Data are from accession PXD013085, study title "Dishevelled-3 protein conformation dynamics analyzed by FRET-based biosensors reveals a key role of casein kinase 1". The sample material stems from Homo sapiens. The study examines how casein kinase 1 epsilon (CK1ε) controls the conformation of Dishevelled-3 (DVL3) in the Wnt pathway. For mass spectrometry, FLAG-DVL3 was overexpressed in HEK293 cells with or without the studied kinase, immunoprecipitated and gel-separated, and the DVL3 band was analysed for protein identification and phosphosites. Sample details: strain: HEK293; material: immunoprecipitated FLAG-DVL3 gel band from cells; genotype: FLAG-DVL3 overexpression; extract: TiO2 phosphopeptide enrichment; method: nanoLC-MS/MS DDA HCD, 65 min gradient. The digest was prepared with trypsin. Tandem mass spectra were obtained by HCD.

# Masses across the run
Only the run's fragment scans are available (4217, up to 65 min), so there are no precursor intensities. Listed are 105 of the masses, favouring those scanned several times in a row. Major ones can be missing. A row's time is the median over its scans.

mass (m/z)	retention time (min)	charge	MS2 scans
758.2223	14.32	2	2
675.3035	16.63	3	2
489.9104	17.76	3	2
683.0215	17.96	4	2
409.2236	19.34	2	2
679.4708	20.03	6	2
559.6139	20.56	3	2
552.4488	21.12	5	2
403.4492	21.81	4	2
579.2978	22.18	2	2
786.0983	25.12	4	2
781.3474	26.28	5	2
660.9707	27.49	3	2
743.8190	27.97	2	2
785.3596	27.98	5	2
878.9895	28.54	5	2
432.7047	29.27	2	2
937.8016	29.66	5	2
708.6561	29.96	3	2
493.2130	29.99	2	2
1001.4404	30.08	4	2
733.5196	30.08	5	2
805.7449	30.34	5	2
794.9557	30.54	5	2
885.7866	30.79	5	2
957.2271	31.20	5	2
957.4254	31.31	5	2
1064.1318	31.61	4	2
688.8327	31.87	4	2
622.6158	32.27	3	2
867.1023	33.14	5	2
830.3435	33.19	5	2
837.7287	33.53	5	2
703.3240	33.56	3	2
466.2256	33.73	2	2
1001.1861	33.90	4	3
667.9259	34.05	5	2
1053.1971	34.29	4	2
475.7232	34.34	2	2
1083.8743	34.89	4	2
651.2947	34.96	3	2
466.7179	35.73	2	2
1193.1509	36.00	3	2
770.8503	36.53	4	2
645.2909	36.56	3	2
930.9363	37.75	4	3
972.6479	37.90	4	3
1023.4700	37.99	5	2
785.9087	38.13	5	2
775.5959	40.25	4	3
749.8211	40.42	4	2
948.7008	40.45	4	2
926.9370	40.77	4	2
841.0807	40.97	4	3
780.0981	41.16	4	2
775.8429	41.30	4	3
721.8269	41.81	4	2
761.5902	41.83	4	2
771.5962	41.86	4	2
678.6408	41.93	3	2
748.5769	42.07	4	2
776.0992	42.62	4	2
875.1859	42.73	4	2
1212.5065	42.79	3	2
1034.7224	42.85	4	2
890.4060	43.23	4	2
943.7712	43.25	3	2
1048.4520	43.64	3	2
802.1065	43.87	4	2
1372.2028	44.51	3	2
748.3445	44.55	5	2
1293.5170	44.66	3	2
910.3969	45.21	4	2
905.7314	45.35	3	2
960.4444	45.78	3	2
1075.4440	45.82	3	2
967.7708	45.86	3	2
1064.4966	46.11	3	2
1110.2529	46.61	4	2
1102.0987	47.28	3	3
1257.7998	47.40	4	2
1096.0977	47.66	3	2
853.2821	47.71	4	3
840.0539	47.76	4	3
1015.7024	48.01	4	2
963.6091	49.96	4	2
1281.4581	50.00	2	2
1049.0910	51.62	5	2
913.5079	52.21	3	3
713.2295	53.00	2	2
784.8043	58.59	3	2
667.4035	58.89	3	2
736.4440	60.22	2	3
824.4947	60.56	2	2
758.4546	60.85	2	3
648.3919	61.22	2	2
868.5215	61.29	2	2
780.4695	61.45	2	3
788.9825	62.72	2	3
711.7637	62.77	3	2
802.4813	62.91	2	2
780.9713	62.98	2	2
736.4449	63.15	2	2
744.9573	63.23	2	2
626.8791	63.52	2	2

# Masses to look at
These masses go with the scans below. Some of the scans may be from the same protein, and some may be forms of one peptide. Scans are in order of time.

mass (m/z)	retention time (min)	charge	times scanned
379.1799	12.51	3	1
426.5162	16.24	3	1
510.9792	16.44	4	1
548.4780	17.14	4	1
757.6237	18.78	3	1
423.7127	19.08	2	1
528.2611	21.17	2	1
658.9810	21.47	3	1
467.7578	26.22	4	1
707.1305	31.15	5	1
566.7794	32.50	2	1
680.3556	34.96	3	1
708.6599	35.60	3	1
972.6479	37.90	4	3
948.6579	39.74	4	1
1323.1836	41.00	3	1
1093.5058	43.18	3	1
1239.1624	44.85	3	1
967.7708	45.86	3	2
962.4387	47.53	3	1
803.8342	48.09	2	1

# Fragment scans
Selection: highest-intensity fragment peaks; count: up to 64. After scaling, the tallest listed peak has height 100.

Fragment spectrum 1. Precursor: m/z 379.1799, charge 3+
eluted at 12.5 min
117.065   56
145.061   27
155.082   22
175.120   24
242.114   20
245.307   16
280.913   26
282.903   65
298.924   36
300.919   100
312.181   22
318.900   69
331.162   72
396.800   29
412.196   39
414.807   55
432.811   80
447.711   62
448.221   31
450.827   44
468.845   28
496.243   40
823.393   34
Assignment: SGPAASEHSHR
Match confidence: 98%
Interpreted peaks: 117.065 [a2], 145.061 [b2], 175.120 [y1], 242.114 [b3], 312.181 [y2], 331.162 [y9+++], 412.196 [y7++], 447.711 [y8++], 496.243 [y9++], 823.393 [y7]

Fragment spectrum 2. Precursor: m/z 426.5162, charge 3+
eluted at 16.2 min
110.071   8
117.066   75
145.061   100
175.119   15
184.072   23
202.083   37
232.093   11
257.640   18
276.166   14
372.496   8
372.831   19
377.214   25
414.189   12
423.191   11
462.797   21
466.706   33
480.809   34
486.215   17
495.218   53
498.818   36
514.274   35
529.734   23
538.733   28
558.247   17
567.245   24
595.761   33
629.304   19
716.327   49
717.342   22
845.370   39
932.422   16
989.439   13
Assignment: SGGSGSESDHTTR
Match confidence: 99%
Interpreted peaks: 110.071 [immonium H], 117.066 [a2], 145.061 [b2], 175.119 [y1], 184.072 [b3-H2O], 202.083 [b3], 232.093 [int(SGS)], 257.640 [y4++], 276.166 [y2], 377.214 [y3], 414.189 [y7-H2O++], 423.191 [y7++], 466.706 [y8++], 486.215 [y9-H2O++], 495.218 [y9++], 514.274 [y4], 529.734 [y10-H2O++], 538.733 [y10++], 558.247 [y11-H2O++], 567.245 [y11++], 595.761 [y12++], 629.304 [y5], 716.327 [y6], 845.370 [y7], 989.439 [y9]

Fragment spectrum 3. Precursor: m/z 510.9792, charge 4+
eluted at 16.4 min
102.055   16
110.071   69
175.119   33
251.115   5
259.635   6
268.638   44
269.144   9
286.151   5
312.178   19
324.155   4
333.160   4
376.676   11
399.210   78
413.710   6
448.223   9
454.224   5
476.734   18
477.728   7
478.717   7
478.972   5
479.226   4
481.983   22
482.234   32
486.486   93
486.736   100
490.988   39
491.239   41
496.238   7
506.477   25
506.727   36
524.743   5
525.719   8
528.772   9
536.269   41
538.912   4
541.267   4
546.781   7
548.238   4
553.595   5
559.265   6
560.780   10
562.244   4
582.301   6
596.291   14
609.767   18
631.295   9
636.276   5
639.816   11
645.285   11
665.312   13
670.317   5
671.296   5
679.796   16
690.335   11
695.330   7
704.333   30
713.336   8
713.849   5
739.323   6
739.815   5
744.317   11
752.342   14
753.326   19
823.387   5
Compared with scan 1, the neutral mass is about 905.37 Da heavier. The peaks in common include scan 1's y1, y2, y7 and y9++.
Assignment: ERAPSERS[+79.9663]GPAASEHSHR
Match confidence: 95%
Not ruled out: ERAPS[+79.9663]ERSGPAASEHSHR, probability 5%
Interpreted peaks for the leading candidate: 102.055 [a1], 110.071 [immonium H], 175.119 [y1], 259.635 [y4-H2O++], 268.638 [y4++], 286.151 [b2], 312.178 [y2], 324.155 [y5-H2O++], 333.160 [y5++], 376.676 [y6++], 399.210 [y3], 413.710 [b7++], 448.223 [b8-H3PO4++], 476.734 [b9-H3PO4++], 478.717 [y17++++], 478.972 [y17++++ iso1], 479.226 [y17++++ iso2], 486.486 [parent-H3PO4++++], 486.736 [parent-H3PO4++++ iso1], 496.238 [y9++], 506.477 [parent-H2O++++], 506.727 [parent-NH3++++], 525.719 [b9++], 536.269 [y4], 548.238 [b15+++], 559.265 [y11-H3PO4++], 560.780 [b11-H3PO4++], 562.244 [y15+++], 596.291 [b12-H3PO4++], 609.767 [b11++], 636.276 [b12-H2O++], 639.816 [b13-H3PO4++], 645.285 [b12++], 665.312 [y5], 670.317 [b6], 679.796 [b13-H2O++], 704.333 [b14-H3PO4++], 744.317 [b14-H2O++], 752.342 [y6], 753.326 [b14++], 823.387 [y7]

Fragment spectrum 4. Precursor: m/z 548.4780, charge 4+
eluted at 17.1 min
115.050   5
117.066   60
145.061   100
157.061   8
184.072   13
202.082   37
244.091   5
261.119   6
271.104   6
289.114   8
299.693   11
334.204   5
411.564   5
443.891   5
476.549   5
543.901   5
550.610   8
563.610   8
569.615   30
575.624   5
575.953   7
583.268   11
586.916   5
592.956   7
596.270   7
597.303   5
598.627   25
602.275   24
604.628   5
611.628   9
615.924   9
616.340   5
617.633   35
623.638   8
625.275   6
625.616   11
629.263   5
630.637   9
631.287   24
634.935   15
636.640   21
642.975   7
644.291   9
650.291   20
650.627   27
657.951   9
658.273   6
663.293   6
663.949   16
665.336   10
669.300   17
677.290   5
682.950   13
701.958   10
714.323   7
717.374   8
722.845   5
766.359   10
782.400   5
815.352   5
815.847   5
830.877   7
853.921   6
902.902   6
Assignment: SGGSGSESDHTTRS[+79.9663]S[+79.9663]LRGPR
Match confidence: 35%
Not ruled out: SGGSGSESDHT[+79.9663]TRSS[+79.9663]LRGPR, probability 20%; SGGSGSESDHTT[+79.9663]RSS[+79.9663]LRGPR, probability 20%; SGGSGSESDHT[+79.9663]TRS[+79.9663]SLRGPR, probability 5%
Interpreted peaks for the leading candidate: 115.050 [int(GG)], 117.066 [a2], 145.061 [b2], 184.072 [b3-H2O], 202.082 [b3], 261.119 [a4], 271.104 [b4-H2O], 289.114 [b4], 299.693 [y5++], 334.204 [y6-H3PO4++], 476.549 [y11+++], 543.901 [y13+++], 586.916 [y14+++], 615.924 [y15+++], 634.935 [y16+++], 663.949 [y17+++], 665.336 [y11-H3PO4++], 682.950 [y18+++], 701.958 [y19+++], 714.323 [y11++], 722.845 [y12-H3PO4++], 766.359 [y13-H3PO4++], 815.352 [y13++], 815.847 [y13++ iso1], 830.877 [y14-H3PO4++], 902.902 [y16-H3PO4++]

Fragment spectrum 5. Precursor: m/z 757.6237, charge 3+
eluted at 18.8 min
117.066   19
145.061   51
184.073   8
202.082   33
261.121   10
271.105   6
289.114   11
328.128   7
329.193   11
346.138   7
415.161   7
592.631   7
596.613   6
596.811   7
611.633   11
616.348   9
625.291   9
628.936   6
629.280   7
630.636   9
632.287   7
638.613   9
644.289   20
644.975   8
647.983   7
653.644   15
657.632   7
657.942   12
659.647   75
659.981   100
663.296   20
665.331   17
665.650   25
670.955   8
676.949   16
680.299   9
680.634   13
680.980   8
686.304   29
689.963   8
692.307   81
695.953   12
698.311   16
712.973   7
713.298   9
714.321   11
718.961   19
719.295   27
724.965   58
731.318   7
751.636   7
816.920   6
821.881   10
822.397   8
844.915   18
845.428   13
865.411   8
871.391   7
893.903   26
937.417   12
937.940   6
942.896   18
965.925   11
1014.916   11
Assignment: SGGSGSES[+79.9663]DHTTRS[+79.9663]S[+79.9663]LRGPR
Match confidence: 15%
Not ruled out: SGGSGS[+79.9663]ESDHTTRS[+79.9663]S[+79.9663]LRGPR, probability 10%; SGGSGSES[+79.9663]DHTT[+79.9663]RSS[+79.9663]LRGPR, probability 5%; SGGSGSES[+79.9663]DHTT[+79.9663]RS[+79.9663]SLRGPR, probability 5%
Interpreted peaks for the leading candidate: 117.066 [a2], 145.061 [b2], 184.073 [b3-H2O], 202.082 [b3], 261.121 [a4], 271.105 [b4-H2O], 289.114 [b4], 328.128 [b5-H2O], 329.193 [y3], 346.138 [b5], 415.161 [b6-H2O], 665.331 [y11-H3PO4++], 714.321 [y11++], 724.965 [parent-H3PO4+++], 942.896 [y16-H3PO4++], 1014.916 [y18-H3PO4++]

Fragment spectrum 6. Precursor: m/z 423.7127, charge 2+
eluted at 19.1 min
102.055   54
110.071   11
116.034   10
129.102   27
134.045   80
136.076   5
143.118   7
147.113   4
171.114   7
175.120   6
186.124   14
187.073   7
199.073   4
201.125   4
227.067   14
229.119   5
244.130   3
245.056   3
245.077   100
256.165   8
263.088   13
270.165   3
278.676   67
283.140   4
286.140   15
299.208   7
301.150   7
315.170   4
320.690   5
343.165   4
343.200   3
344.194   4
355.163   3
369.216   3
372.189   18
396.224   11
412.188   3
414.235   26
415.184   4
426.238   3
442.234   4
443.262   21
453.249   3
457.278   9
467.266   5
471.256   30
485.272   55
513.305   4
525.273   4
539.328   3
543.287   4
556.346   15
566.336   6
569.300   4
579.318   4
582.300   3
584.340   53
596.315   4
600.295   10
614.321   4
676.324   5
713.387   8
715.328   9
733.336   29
Assignment: LGKDAVED
Match confidence: 99%
Interpreted peaks: 102.055 [immonium E], 116.034 [y1-H2O], 134.045 [y1], 143.118 [a2], 171.114 [b2], 186.124 [int(GK)], 187.073 [int(DA)], 201.125 [int(VE-CO)], 229.119 [int(VE)], 244.130 [int(KD)], 245.077 [y2-H2O], 263.088 [y2], 286.140 [int(DAV)], 299.208 [b3], 301.150 [int(GKD)], 372.189 [int(GKDA)], 396.224 [b4-H2O], 414.235 [b4], 415.184 [y4-H2O], 457.278 [a5], 467.266 [b5-H2O], 485.272 [b5], 556.346 [a6], 566.336 [b6-H2O], 584.340 [b6], 713.387 [b7], 715.328 [y7-H2O], 733.336 [y7]

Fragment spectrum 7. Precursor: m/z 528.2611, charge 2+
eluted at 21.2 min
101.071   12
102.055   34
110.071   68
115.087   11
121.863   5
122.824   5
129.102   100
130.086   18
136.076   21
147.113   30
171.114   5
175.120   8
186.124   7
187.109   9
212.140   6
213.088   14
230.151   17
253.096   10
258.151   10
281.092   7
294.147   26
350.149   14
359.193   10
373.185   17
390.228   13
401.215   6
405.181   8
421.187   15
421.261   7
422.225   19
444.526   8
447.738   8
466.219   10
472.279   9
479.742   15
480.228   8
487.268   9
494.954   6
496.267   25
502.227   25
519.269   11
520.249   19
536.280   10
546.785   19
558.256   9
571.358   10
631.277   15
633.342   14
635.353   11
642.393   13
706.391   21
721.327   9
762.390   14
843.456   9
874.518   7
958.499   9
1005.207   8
Assignment: PDHAVLEM[+15.9949]K
Match confidence: 99%
Interpreted peaks: 102.055 [immonium E], 110.071 [immonium H], 129.102 [y1-H2O], 130.086 [y1-NH3], 147.113 [y1], 213.088 [b2], 230.151 [y2-CH4SO], 294.147 [y2], 350.149 [b3], 390.228 [y7-CH4SO++], 405.181 [y3-H2O], 421.187 [b4], 421.261 [int(HAVL)], 422.225 [y7++], 447.738 [y8-CH4SO++], 472.279 [y4-CH4SO], 479.742 [y8++], 496.267 [parent-CH4SO++], 519.269 [parent-H2O++], 520.249 [b5], 536.280 [y4], 633.342 [b6], 635.353 [y5], 642.393 [y6-CH4SO], 706.391 [y6], 762.390 [b7], 843.456 [y7]

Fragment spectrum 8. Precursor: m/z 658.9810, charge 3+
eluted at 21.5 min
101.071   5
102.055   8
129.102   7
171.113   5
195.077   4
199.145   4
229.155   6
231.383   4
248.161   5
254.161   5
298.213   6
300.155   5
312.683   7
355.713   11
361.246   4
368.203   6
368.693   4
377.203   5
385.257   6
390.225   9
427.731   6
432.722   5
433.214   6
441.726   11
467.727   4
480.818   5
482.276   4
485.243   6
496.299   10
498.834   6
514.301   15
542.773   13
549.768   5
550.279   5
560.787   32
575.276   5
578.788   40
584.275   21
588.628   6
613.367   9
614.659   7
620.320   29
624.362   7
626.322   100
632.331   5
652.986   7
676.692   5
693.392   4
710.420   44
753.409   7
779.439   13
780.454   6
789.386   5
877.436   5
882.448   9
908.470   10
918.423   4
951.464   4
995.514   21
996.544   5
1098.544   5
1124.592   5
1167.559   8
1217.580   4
Assignment: RPNKQEESES[+79.9663]PVERPL
Match confidence: 99%
Interpreted peaks: 101.071 [immonium Q], 102.055 [immonium E], 229.155 [y2], 254.161 [b2], 312.683 [b5++], 355.713 [y6++], 368.203 [b3], 368.693 [b6-NH3++], 377.203 [b6++], 385.257 [y3], 390.225 [y7-H3PO4++], 432.722 [b7-H2O++], 433.214 [b7-NH3++], 441.726 [b7++], 482.276 [int(PVER)], 485.243 [b8++], 496.299 [b4], 514.301 [y4], 549.768 [b9++], 584.275 [b10-H3PO4++], 613.367 [y5], 624.362 [b5], 626.322 [parent-H3PO4+++], 652.986 [parent-H2O+++], 693.392 [y6-NH3], 710.420 [y6], 753.409 [b6], 779.439 [y7-H3PO4], 882.448 [b7], 951.464 [b8-H2O], 995.514 [y9-H3PO4]

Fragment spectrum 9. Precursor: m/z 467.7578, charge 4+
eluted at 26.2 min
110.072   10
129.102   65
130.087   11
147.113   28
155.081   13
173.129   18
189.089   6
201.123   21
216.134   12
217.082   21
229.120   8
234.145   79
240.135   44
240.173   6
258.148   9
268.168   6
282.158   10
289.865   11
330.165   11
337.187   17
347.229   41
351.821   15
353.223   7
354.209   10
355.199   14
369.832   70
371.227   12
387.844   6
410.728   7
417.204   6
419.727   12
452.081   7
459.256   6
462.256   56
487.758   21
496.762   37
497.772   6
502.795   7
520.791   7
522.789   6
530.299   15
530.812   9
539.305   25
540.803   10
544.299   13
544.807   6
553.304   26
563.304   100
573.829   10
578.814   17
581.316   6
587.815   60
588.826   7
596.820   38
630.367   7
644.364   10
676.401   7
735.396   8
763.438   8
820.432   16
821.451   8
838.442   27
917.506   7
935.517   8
Assignment: EKIKSDHPGISITDLSK
Match confidence: 99%
Interpreted peaks: 110.072 [immonium H], 129.102 [y1-H2O], 130.087 [y1-NH3], 147.113 [y1], 155.081 [int(PG)], 173.129 [int(IS-CO)], 189.089 [int(TD-CO)], 201.123 [int(IS)], 216.134 [y2-H2O], 217.082 [int(TD)], 229.120 [int(DL)], 234.145 [y2], 240.135 [b2-H2O], 258.148 [b2], 268.168 [int(PGI)], 282.158 [y5++], 330.165 [int(ITD)], 347.229 [y3], 355.199 [int(PGIS)], 371.227 [b3], 419.727 [b7++], 462.256 [y4], 487.758 [b9-H2O++], 496.762 [b9++], 544.299 [b10-H2O++], 553.304 [b10++], 563.304 [y5], 587.815 [b11-H2O++], 596.820 [b11++], 820.432 [b7-H2O], 838.442 [b7]

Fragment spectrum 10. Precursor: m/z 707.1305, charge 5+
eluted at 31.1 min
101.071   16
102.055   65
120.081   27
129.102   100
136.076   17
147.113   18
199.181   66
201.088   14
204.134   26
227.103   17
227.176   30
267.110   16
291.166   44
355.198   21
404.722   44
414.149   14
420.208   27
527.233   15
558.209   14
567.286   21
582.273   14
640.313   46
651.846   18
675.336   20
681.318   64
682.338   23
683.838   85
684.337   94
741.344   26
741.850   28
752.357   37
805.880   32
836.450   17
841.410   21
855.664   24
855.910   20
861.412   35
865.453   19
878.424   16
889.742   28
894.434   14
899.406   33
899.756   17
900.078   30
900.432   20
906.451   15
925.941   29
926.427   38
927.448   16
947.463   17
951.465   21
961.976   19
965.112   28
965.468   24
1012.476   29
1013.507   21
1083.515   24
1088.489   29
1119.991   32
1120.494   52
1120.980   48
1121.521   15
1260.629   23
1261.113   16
Assignment: ILEHM[+15.9949]PVSNQKPDTDEAEDPEKM[+15.9949]LANFESGK
Match confidence: 98%
Interpreted peaks: 101.071 [immonium Q], 102.055 [immonium E], 120.081 [immonium F], 129.102 [y1-H2O], 147.113 [y1], 199.181 [a2], 201.088 [int(EA)], 204.134 [y2], 227.103 [int(PE)], 227.176 [b2], 267.110 [int(EH)], 291.166 [y3], 355.198 [int(PEK)], 420.208 [y4], 558.209 [int(PDTDE)], 567.286 [y5], 640.313 [b5], 675.336 [y12-NH3++], 681.318 [y6], 683.838 [y12++], 684.337 [y12++ iso1], 741.344 [y13++], 741.850 [y13++ iso1], 752.357 [y7], 805.880 [y14++], 836.450 [b7], 861.412 [b15++], 865.453 [y8], 889.742 [b23+++], 899.406 [y24+++], 925.941 [b16++], 927.448 [b24+++], 1012.476 [y9], 1119.991 [y20++], 1120.494 [y20++ iso1]

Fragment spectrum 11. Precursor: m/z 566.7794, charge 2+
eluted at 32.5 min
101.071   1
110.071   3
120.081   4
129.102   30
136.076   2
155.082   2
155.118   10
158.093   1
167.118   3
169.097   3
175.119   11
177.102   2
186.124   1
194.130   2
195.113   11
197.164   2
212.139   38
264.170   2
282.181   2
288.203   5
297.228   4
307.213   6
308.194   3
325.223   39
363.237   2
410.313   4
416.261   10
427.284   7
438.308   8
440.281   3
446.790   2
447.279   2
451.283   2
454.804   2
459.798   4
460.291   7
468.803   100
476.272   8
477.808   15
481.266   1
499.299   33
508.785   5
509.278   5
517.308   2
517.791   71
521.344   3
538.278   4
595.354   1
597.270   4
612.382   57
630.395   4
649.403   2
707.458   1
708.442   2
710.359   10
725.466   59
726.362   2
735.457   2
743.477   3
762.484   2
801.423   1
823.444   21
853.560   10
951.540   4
Assignment: T[+79.9663]KLIT[+79.9663]QLR
Match confidence: 99%
Interpreted peaks: 101.071 [immonium Q], 158.093 [y1-NH3], 175.119 [y1], 212.139 [b2-H3PO4], 288.203 [y2], 325.223 [b3-H3PO4], 363.237 [y6-H3PO4++], 416.261 [y3], 427.284 [y7-H3PO4++], 438.308 [b4-H3PO4], 476.272 [y7++], 499.299 [y4-H3PO4], 517.791 [parent-H3PO4++], 597.270 [y4], 612.382 [y5-H3PO4], 710.359 [y5], 725.466 [y6-H3PO4], 823.444 [y6], 853.560 [y7-H3PO4], 951.540 [y7]

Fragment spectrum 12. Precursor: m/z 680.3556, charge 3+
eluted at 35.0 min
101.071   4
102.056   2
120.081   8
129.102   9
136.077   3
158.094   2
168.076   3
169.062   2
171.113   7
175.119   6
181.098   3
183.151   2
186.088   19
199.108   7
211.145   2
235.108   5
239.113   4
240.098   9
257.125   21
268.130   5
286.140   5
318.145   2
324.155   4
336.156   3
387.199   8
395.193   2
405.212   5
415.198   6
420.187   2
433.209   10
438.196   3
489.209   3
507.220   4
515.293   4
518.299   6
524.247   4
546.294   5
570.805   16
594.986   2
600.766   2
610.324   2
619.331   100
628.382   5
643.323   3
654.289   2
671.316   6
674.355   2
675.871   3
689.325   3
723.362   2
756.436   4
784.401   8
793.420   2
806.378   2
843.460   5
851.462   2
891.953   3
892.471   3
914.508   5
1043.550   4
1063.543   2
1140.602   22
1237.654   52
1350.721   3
Assignment: QGAPTSFLPPEASQLKPDR
Match confidence: 99%
Interpreted peaks: 101.071 [a1], 102.056 [immonium E], 120.081 [immonium F], 158.094 [a2], 168.076 [b2-H2O], 169.062 [b2-NH3], 171.113 [int(PT-CO)], 175.119 [y1], 181.098 [int(PT-H2O)], 183.151 [int(LP-CO)], 186.088 [b2], 199.108 [int(PT)], 211.145 [int(LP)], 235.108 [int(SF)], 239.113 [b3-H2O], 240.098 [b3-NH3], 257.125 [b3], 268.130 [int(PTS-H2O)], 286.140 [int(PTS)], 318.145 [int(TSF-H2O)], 324.155 [int(PPE)], 336.156 [int(TSF)], 387.199 [y3], 395.193 [int(PPEA)], 433.209 [int(PTSF)], 438.196 [b5-NH3], 515.293 [y4], 524.247 [b6-H2O], 546.294 [int(PTSFL)], 570.805 [y10++], 594.986 [y16+++], 610.324 [y11-H2O++], 619.331 [y11++], 628.382 [y5], 671.316 [b7-H2O], 674.355 [parent-H2O+++], 675.871 [y12++], 689.325 [b7], 756.436 [y6], 784.401 [b8-H2O], 843.460 [y7], 914.508 [y8], 1043.550 [y9], 1140.602 [y10], 1237.654 [y11]

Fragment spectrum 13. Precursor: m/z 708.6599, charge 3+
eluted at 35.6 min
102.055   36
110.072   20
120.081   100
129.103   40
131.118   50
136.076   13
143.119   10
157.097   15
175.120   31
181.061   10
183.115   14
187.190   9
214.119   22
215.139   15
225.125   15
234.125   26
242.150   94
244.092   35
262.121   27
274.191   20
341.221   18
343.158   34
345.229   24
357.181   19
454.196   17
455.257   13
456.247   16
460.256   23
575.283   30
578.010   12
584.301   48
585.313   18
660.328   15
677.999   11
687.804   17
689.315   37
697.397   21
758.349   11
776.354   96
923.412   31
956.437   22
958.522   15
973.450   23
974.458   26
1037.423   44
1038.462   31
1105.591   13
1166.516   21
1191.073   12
Assignment: LQVNEINFENM[+15.9949]SNDDAVR
Match confidence: 99%
Interpreted peaks: 102.055 [immonium E], 120.081 [immonium F], 175.120 [y1], 214.119 [int(VN)], 225.125 [b2-NH3], 234.125 [int(NF-CO)], 242.150 [b2], 244.092 [int(NE)], 262.121 [int(NF)], 274.191 [y2], 341.221 [b3], 345.229 [y3], 357.181 [int(NEI)], 455.257 [b4], 456.247 [int(VNEI)], 460.256 [y4], 575.283 [y5], 584.301 [b5], 689.315 [y6], 697.397 [b6], 758.349 [y7-H2O], 776.354 [y7], 1037.423 [y9]

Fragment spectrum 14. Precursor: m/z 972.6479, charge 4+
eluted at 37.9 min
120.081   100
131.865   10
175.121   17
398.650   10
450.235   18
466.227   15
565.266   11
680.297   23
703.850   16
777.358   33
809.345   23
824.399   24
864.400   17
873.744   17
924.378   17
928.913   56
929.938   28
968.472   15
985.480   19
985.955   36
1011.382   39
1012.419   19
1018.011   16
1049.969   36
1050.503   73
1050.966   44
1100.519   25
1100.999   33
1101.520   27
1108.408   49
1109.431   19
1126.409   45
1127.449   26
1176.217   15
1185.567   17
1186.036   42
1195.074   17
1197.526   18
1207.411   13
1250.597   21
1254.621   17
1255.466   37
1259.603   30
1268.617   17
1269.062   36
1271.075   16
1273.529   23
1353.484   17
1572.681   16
Assignment: RREPGGYDSSSTLM[+15.9949]SSELETTS[+79.9663]FFDSDEDDSTSR
Match confidence: 45%
Not ruled out: RREPGGYDSSSTLM[+15.9949]SSELETT[+79.9663]SFFDSDEDDSTSR, probability 25%; RREPGGYDSSSTLM[+15.9949]SSELETTSFFDS[+79.9663]DEDDSTSR, probability 10%; RREPGGYDSSSTLM[+15.9949]SSELET[+79.9663]TSFFDSDEDDSTSR, probability 10%
Interpreted peaks for the leading candidate: 120.081 [immonium F], 175.121 [y1], 450.235 [y4], 466.227 [b8++], 565.266 [y5], 680.297 [y6], 703.850 [b13++], 777.358 [b14++], 809.345 [y7], 864.400 [b16++], 924.378 [y8], 928.913 [b17++], 1011.382 [y9], 1049.969 [b19++], 1100.519 [b20++], 1108.408 [y10-H2O], 1126.409 [y10], 1255.466 [y11-H2O]

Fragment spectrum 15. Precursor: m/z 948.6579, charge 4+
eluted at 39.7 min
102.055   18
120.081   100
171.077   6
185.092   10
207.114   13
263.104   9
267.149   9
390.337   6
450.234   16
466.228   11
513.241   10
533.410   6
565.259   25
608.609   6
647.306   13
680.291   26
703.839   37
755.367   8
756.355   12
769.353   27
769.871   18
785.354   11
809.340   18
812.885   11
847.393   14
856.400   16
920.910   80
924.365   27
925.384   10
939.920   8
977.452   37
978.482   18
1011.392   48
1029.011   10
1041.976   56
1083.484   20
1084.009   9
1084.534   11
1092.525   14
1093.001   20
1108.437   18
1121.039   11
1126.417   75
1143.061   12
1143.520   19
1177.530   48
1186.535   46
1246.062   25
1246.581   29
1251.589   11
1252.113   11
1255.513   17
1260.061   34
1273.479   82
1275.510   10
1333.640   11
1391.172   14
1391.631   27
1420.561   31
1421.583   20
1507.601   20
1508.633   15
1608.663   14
Assignment: RREPGGYDSSSTLMSSELETTSFFDSDEDDSTSR
Match confidence: 99%
Interpreted peaks: 102.055 [immonium E], 120.081 [immonium F], 263.104 [int(FD)], 450.234 [y4], 466.228 [b8++], 513.241 [b14+++], 565.259 [y5], 647.306 [b12++], 680.291 [y6], 703.839 [b13++], 769.353 [b14++], 809.340 [y7], 812.885 [b15++], 847.393 [b16-H2O++], 856.400 [b16++], 920.910 [b17++], 924.365 [y8], 977.452 [b18++], 1011.392 [y9], 1041.976 [b19++], 1083.484 [b20-H2O++], 1126.417 [y10], 1177.530 [b22-H2O++], 1186.535 [b22++], 1260.061 [b23++], 1273.479 [y11], 1420.561 [y12], 1507.601 [y13]

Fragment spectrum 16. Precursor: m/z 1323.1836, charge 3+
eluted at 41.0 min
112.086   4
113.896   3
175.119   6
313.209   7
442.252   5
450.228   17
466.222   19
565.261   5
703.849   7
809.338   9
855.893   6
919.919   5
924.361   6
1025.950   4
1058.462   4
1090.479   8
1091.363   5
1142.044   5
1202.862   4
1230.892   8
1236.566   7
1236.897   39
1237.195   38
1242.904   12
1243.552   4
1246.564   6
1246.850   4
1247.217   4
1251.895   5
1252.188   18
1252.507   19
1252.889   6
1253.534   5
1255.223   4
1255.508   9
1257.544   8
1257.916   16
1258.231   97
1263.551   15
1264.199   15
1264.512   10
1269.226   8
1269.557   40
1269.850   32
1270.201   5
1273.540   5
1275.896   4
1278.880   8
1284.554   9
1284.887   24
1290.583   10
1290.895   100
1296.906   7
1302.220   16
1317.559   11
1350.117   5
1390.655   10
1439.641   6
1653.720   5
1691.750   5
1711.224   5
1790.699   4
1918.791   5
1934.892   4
Assignment: RREPGGYDSSSTLM[+15.9949]SS[+79.9663]ELETTSFFDS[+79.9663]DEDDSTSR
Match confidence: 20%
Not ruled out: RREPGGYDSSSTLM[+15.9949]S[+79.9663]SELETTSFFDS[+79.9663]DEDDSTSR, probability 15%; RREPGGYDSSSTLM[+15.9949]SSELETTS[+79.9663]FFDS[+79.9663]DEDDSTSR, probability 5%; RREPGGYDSSSTLM[+15.9949]SSELET[+79.9663]TSFFDS[+79.9663]DEDDSTSR, probability 5%
Interpreted peaks for the leading candidate: 112.086 [immonium R-NH3], 175.119 [y1], 313.209 [b2], 442.252 [b3], 450.228 [y4], 466.222 [b8++], 565.261 [y5], 703.849 [b13++], 809.338 [y7], 919.919 [b17-H3PO4++], 924.361 [y8], 1091.363 [y9], 1790.699 [b16-NH3], 1918.791 [b17-H2O]

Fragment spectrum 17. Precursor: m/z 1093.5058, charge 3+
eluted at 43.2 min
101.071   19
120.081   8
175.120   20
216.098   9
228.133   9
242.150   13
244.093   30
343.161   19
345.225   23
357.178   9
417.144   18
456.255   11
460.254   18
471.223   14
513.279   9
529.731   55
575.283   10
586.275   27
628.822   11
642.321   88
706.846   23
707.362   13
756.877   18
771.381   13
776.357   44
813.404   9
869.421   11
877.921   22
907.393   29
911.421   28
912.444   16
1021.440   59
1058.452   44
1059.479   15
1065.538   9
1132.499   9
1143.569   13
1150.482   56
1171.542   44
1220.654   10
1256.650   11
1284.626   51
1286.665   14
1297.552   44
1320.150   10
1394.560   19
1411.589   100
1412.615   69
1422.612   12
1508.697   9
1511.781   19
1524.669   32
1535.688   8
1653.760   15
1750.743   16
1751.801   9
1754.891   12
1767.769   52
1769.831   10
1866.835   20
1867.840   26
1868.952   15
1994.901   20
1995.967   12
Relative to scan 13, this peptide measures about 1154.54 Da heavier. The peaks in common include that scan's y1, y3, y4, y5 and y7.
Assignment: ADGRIEPGDM[+15.9949]LLQVNEINFENMSNDDAVR
Match confidence: 98%
Interpreted peaks: 101.071 [immonium Q], 120.081 [immonium F], 175.120 [y1], 216.098 [a3], 228.133 [int(QV)], 242.150 [int(LQ)], 244.093 [b3], 343.161 [int(VNE)], 345.225 [y3], 357.178 [int(NEI)], 417.144 [int(PGDM[+15.9949])], 456.255 [int(GRIE)], 460.254 [y4], 471.223 [int(QVNE)], 513.279 [b5], 529.731 [b10++], 575.283 [y5], 586.275 [b11++], 642.321 [b6], 706.846 [b13++], 776.357 [y7], 813.404 [b15++], 869.421 [b16-NH3++], 877.921 [b16++], 907.393 [y8], 911.421 [b9], 1021.440 [y9], 1058.452 [b10], 1150.482 [y10], 1171.542 [b11], 1284.626 [b12], 1297.552 [y11], 1394.560 [y12-NH3], 1411.589 [y12], 1524.669 [y13], 1750.743 [y15-NH3], 1767.769 [y15], 1866.835 [y16], 1867.840 [y16 iso1], 1994.901 [y17]

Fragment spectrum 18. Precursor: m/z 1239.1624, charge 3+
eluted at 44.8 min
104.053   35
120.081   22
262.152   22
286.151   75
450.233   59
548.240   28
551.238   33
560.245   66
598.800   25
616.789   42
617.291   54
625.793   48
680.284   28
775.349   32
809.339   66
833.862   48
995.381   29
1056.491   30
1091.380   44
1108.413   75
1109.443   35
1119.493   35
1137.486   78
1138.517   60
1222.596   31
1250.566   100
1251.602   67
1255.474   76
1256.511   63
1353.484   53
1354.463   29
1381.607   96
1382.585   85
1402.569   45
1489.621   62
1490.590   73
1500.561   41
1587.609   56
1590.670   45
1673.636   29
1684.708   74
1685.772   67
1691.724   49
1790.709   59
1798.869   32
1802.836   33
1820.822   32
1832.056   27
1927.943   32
Against scan 15, this peptide measures about 76.14 Da lighter. The peaks in common include that scan's y4, y6 and y7.
Assignment: REPGGYDSSSTLMSSELETTSFFDS[+79.9663]DEDDSTSR
Match confidence: 90%
Interpreted peaks: 104.053 [immonium M], 120.081 [immonium F], 262.152 [y2], 286.151 [b2], 450.233 [y4], 548.240 [y5-NH3], 560.245 [b11-H2O++], 616.789 [b12-H2O++], 617.291 [b12-H2O++ iso1], 625.793 [b12++], 680.284 [y6], 775.349 [b7], 809.339 [y7], 833.862 [b16-H2O++], 1108.413 [y10-H3PO4], 1137.486 [b11], 1250.566 [b12], 1255.474 [y11-H3PO4], 1381.607 [b13], 1684.708 [b16]

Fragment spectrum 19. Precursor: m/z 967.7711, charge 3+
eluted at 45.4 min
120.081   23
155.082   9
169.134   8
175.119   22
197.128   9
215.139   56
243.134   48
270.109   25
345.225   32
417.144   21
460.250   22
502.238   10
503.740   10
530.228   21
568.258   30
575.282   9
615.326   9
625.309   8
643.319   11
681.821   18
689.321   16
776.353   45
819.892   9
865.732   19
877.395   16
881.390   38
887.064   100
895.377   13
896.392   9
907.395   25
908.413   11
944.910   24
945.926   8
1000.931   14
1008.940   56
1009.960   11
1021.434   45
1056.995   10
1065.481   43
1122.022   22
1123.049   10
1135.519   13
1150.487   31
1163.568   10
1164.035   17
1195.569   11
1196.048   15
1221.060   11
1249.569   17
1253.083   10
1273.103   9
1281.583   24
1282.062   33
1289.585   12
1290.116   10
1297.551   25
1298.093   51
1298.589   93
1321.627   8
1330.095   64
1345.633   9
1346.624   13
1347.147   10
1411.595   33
Compared with scan 17, this peptide measures about 377.20 Da lighter. Recurring here: that scan's y4, y5, y7, y8, y9, y10, y11 and y12.
Assignment: IEPGDM[+15.9949]LLQVNEINFENMSNDDAVR with a sodium ion in place of a proton (+21.982 Da) (unlocalised)
Match confidence: 75%
Not ruled out: IEP[+15.9949]GDMLLQVNEINFENMSNDDAVR + a sodium ion in place of a proton (+21.982 Da) (site open), probability 15%
Interpreted peaks for the leading candidate: 120.081 [immonium F], 155.082 [int(PG)], 175.119 [y1], 215.139 [a2], 243.134 [b2], 270.109 [int(PGD)], 345.225 [y3], 417.144 [int(PGDM[+15.9949])], 460.250 [y4], 530.228 [int(PGDM[+15.9949]L)], 575.282 [y5], 689.321 [y6], 776.353 [y7], 887.064 [y23+++], 895.377 [y15++], 907.395 [y8], 944.910 [y16++], 1008.940 [y17++], 1021.434 [y9], 1065.481 [y18++], 1122.022 [y19++], 1150.487 [y10], 1297.551 [y11], 1298.093 [y23-CH4SO++], 1298.589 [y23-CH4SO++ iso1], 1330.095 [y23++], 1411.595 [y12]

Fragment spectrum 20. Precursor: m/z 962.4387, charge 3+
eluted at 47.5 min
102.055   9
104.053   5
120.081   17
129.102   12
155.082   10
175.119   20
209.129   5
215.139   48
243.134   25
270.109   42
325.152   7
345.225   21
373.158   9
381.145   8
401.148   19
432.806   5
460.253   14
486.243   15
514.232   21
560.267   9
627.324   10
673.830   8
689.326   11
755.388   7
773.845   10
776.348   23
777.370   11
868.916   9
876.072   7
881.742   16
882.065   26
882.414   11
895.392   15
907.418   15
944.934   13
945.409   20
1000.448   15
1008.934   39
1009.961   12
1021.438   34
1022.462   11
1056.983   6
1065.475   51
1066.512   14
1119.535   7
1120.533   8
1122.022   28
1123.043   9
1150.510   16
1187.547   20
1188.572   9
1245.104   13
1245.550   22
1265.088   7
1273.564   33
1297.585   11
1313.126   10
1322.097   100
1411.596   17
Compared with scan 17, this peptide measures about 393.20 Da lighter. The peaks in common include scan 17's y1, y3, y4, y7, y9 and y12.
Assignment: IEPGDMLLQVNEINFENMSNDDAVR, carrying a sodium ion in place of a proton (+21.982 Da) at an undetermined site
Match confidence: 90%
Interpreted peaks: 102.055 [immonium E], 104.053 [immonium M], 120.081 [immonium F], 155.082 [int(PG)], 175.119 [y1], 215.139 [a2], 243.134 [b2], 270.109 [int(PGD)], 345.225 [y3], 401.148 [int(PGDM)], 460.253 [y4], 514.232 [int(PGDML)], 689.326 [y6], 776.348 [y7], 1008.934 [y17++], 1021.438 [y9], 1056.983 [y18-NH3++], 1065.475 [y18++], 1122.022 [y19++], 1187.547 [y20++], 1273.564 [y22++], 1322.097 [y23++], 1411.596 [y12]

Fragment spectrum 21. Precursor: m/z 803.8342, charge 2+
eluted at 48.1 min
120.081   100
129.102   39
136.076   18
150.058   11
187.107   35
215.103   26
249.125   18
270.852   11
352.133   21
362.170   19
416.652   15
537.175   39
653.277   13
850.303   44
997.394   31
Assignment: M[+15.9949]AM[+15.9949]GNPSEFFVDVM
Match confidence: 90%
Interpreted peaks: 120.081 [immonium F], 150.058 [y1], 187.107 [int(VD-CO)], 215.103 [int(VD)], 249.125 [y2], 362.170 [int(FVD)], 537.175 [b5], 850.303 [b8]

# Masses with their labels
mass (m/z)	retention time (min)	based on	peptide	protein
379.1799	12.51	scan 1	SGPAASEHSHR	DVL3
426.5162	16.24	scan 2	SGGSGSESDHTTR	DVL3
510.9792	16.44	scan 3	ERAPSERS[+79.9663]GPAASEHSHR (site uncertain)	DVL3
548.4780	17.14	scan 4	SGGSGSESDHTTRS[+79.9663]S[+79.9663]LRGPR (site uncertain)	DVL3
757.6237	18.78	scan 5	SGGSGSES[+79.9663]DHTTRS[+79.9663]S[+79.9663]LRGPR (only a guess)	DVL3, if the peptide is right
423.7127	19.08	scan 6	LGKDAVED	DCD, a contaminant
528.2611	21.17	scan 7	PDHAVLEM[+15.9949]K	HNRNPUL1
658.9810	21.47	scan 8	RPNKQEESES[+79.9663]PVERPL	SRPK1
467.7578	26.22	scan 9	EKIKSDHPGISITDLSK	SSRP1
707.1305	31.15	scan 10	ILEHM[+15.9949]PVSNQKPDTDEAEDPEKM[+15.9949]LANFESGK	DDX23
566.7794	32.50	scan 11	T[+79.9663]KLIT[+79.9663]QLR	GOLGA4
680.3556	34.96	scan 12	QGAPTSFLPPEASQLKPDR	HNRNPUL1
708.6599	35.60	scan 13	LQVNEINFENM[+15.9949]SNDDAVR	DVL3
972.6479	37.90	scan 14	RREPGGYDSSSTLM[+15.9949]SSELETTS[+79.9663]FFDSDEDDSTSR (site uncertain)	DVL3
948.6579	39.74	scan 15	RREPGGYDSSSTLMSSELETTSFFDSDEDDSTSR	DVL3
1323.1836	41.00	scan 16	RREPGGYDSSSTLM[+15.9949]SS[+79.9663]ELETTSFFDS[+79.9663]DEDDSTSR (only a guess)	DVL3, if the peptide is right
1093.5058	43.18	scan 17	ADGRIEPGDM[+15.9949]LLQVNEINFENMSNDDAVR	DVL3
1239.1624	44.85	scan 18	REPGGYDSSSTLMSSELETTSFFDS[+79.9663]DEDDSTSR	DVL3
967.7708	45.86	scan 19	IEPGDM[+15.9949]LLQVNEINFENMSNDDAVR and a sodium ion in place of a proton (+21.982 Da), position not fixed by the fragments (site uncertain)	DVL3
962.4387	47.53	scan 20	IEPGDMLLQVNEINFENMSNDDAVR and a sodium ion in place of a proton (+21.982 Da), position not fixed by the fragments	DVL3
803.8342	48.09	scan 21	M[+15.9949]AM[+15.9949]GNPSEFFVDVM	DVL3 (or a close relative)

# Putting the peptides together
- Scans 1, 2, 3, 4, 13, 14, 15, 17, 18, 19, 20 and 21: 10 peptides of Segment polarity protein dishevelled homolog DVL-3 (DVL3, Q92997). These scans cover residues 167-200, 289-317, 598-635 and 703-716 of its 716 residues. 1 of the peptides could also come from a close relative. Scans 5 and 16 may belong here too.
- Scans 7 and 12: 2 peptides of Heterogeneous nuclear ribonucleoprotein U-like protein 1 (HNRNPUL1, Q9BUJ2). These scans cover residues 147-165 and 554-562 of its 856 residues.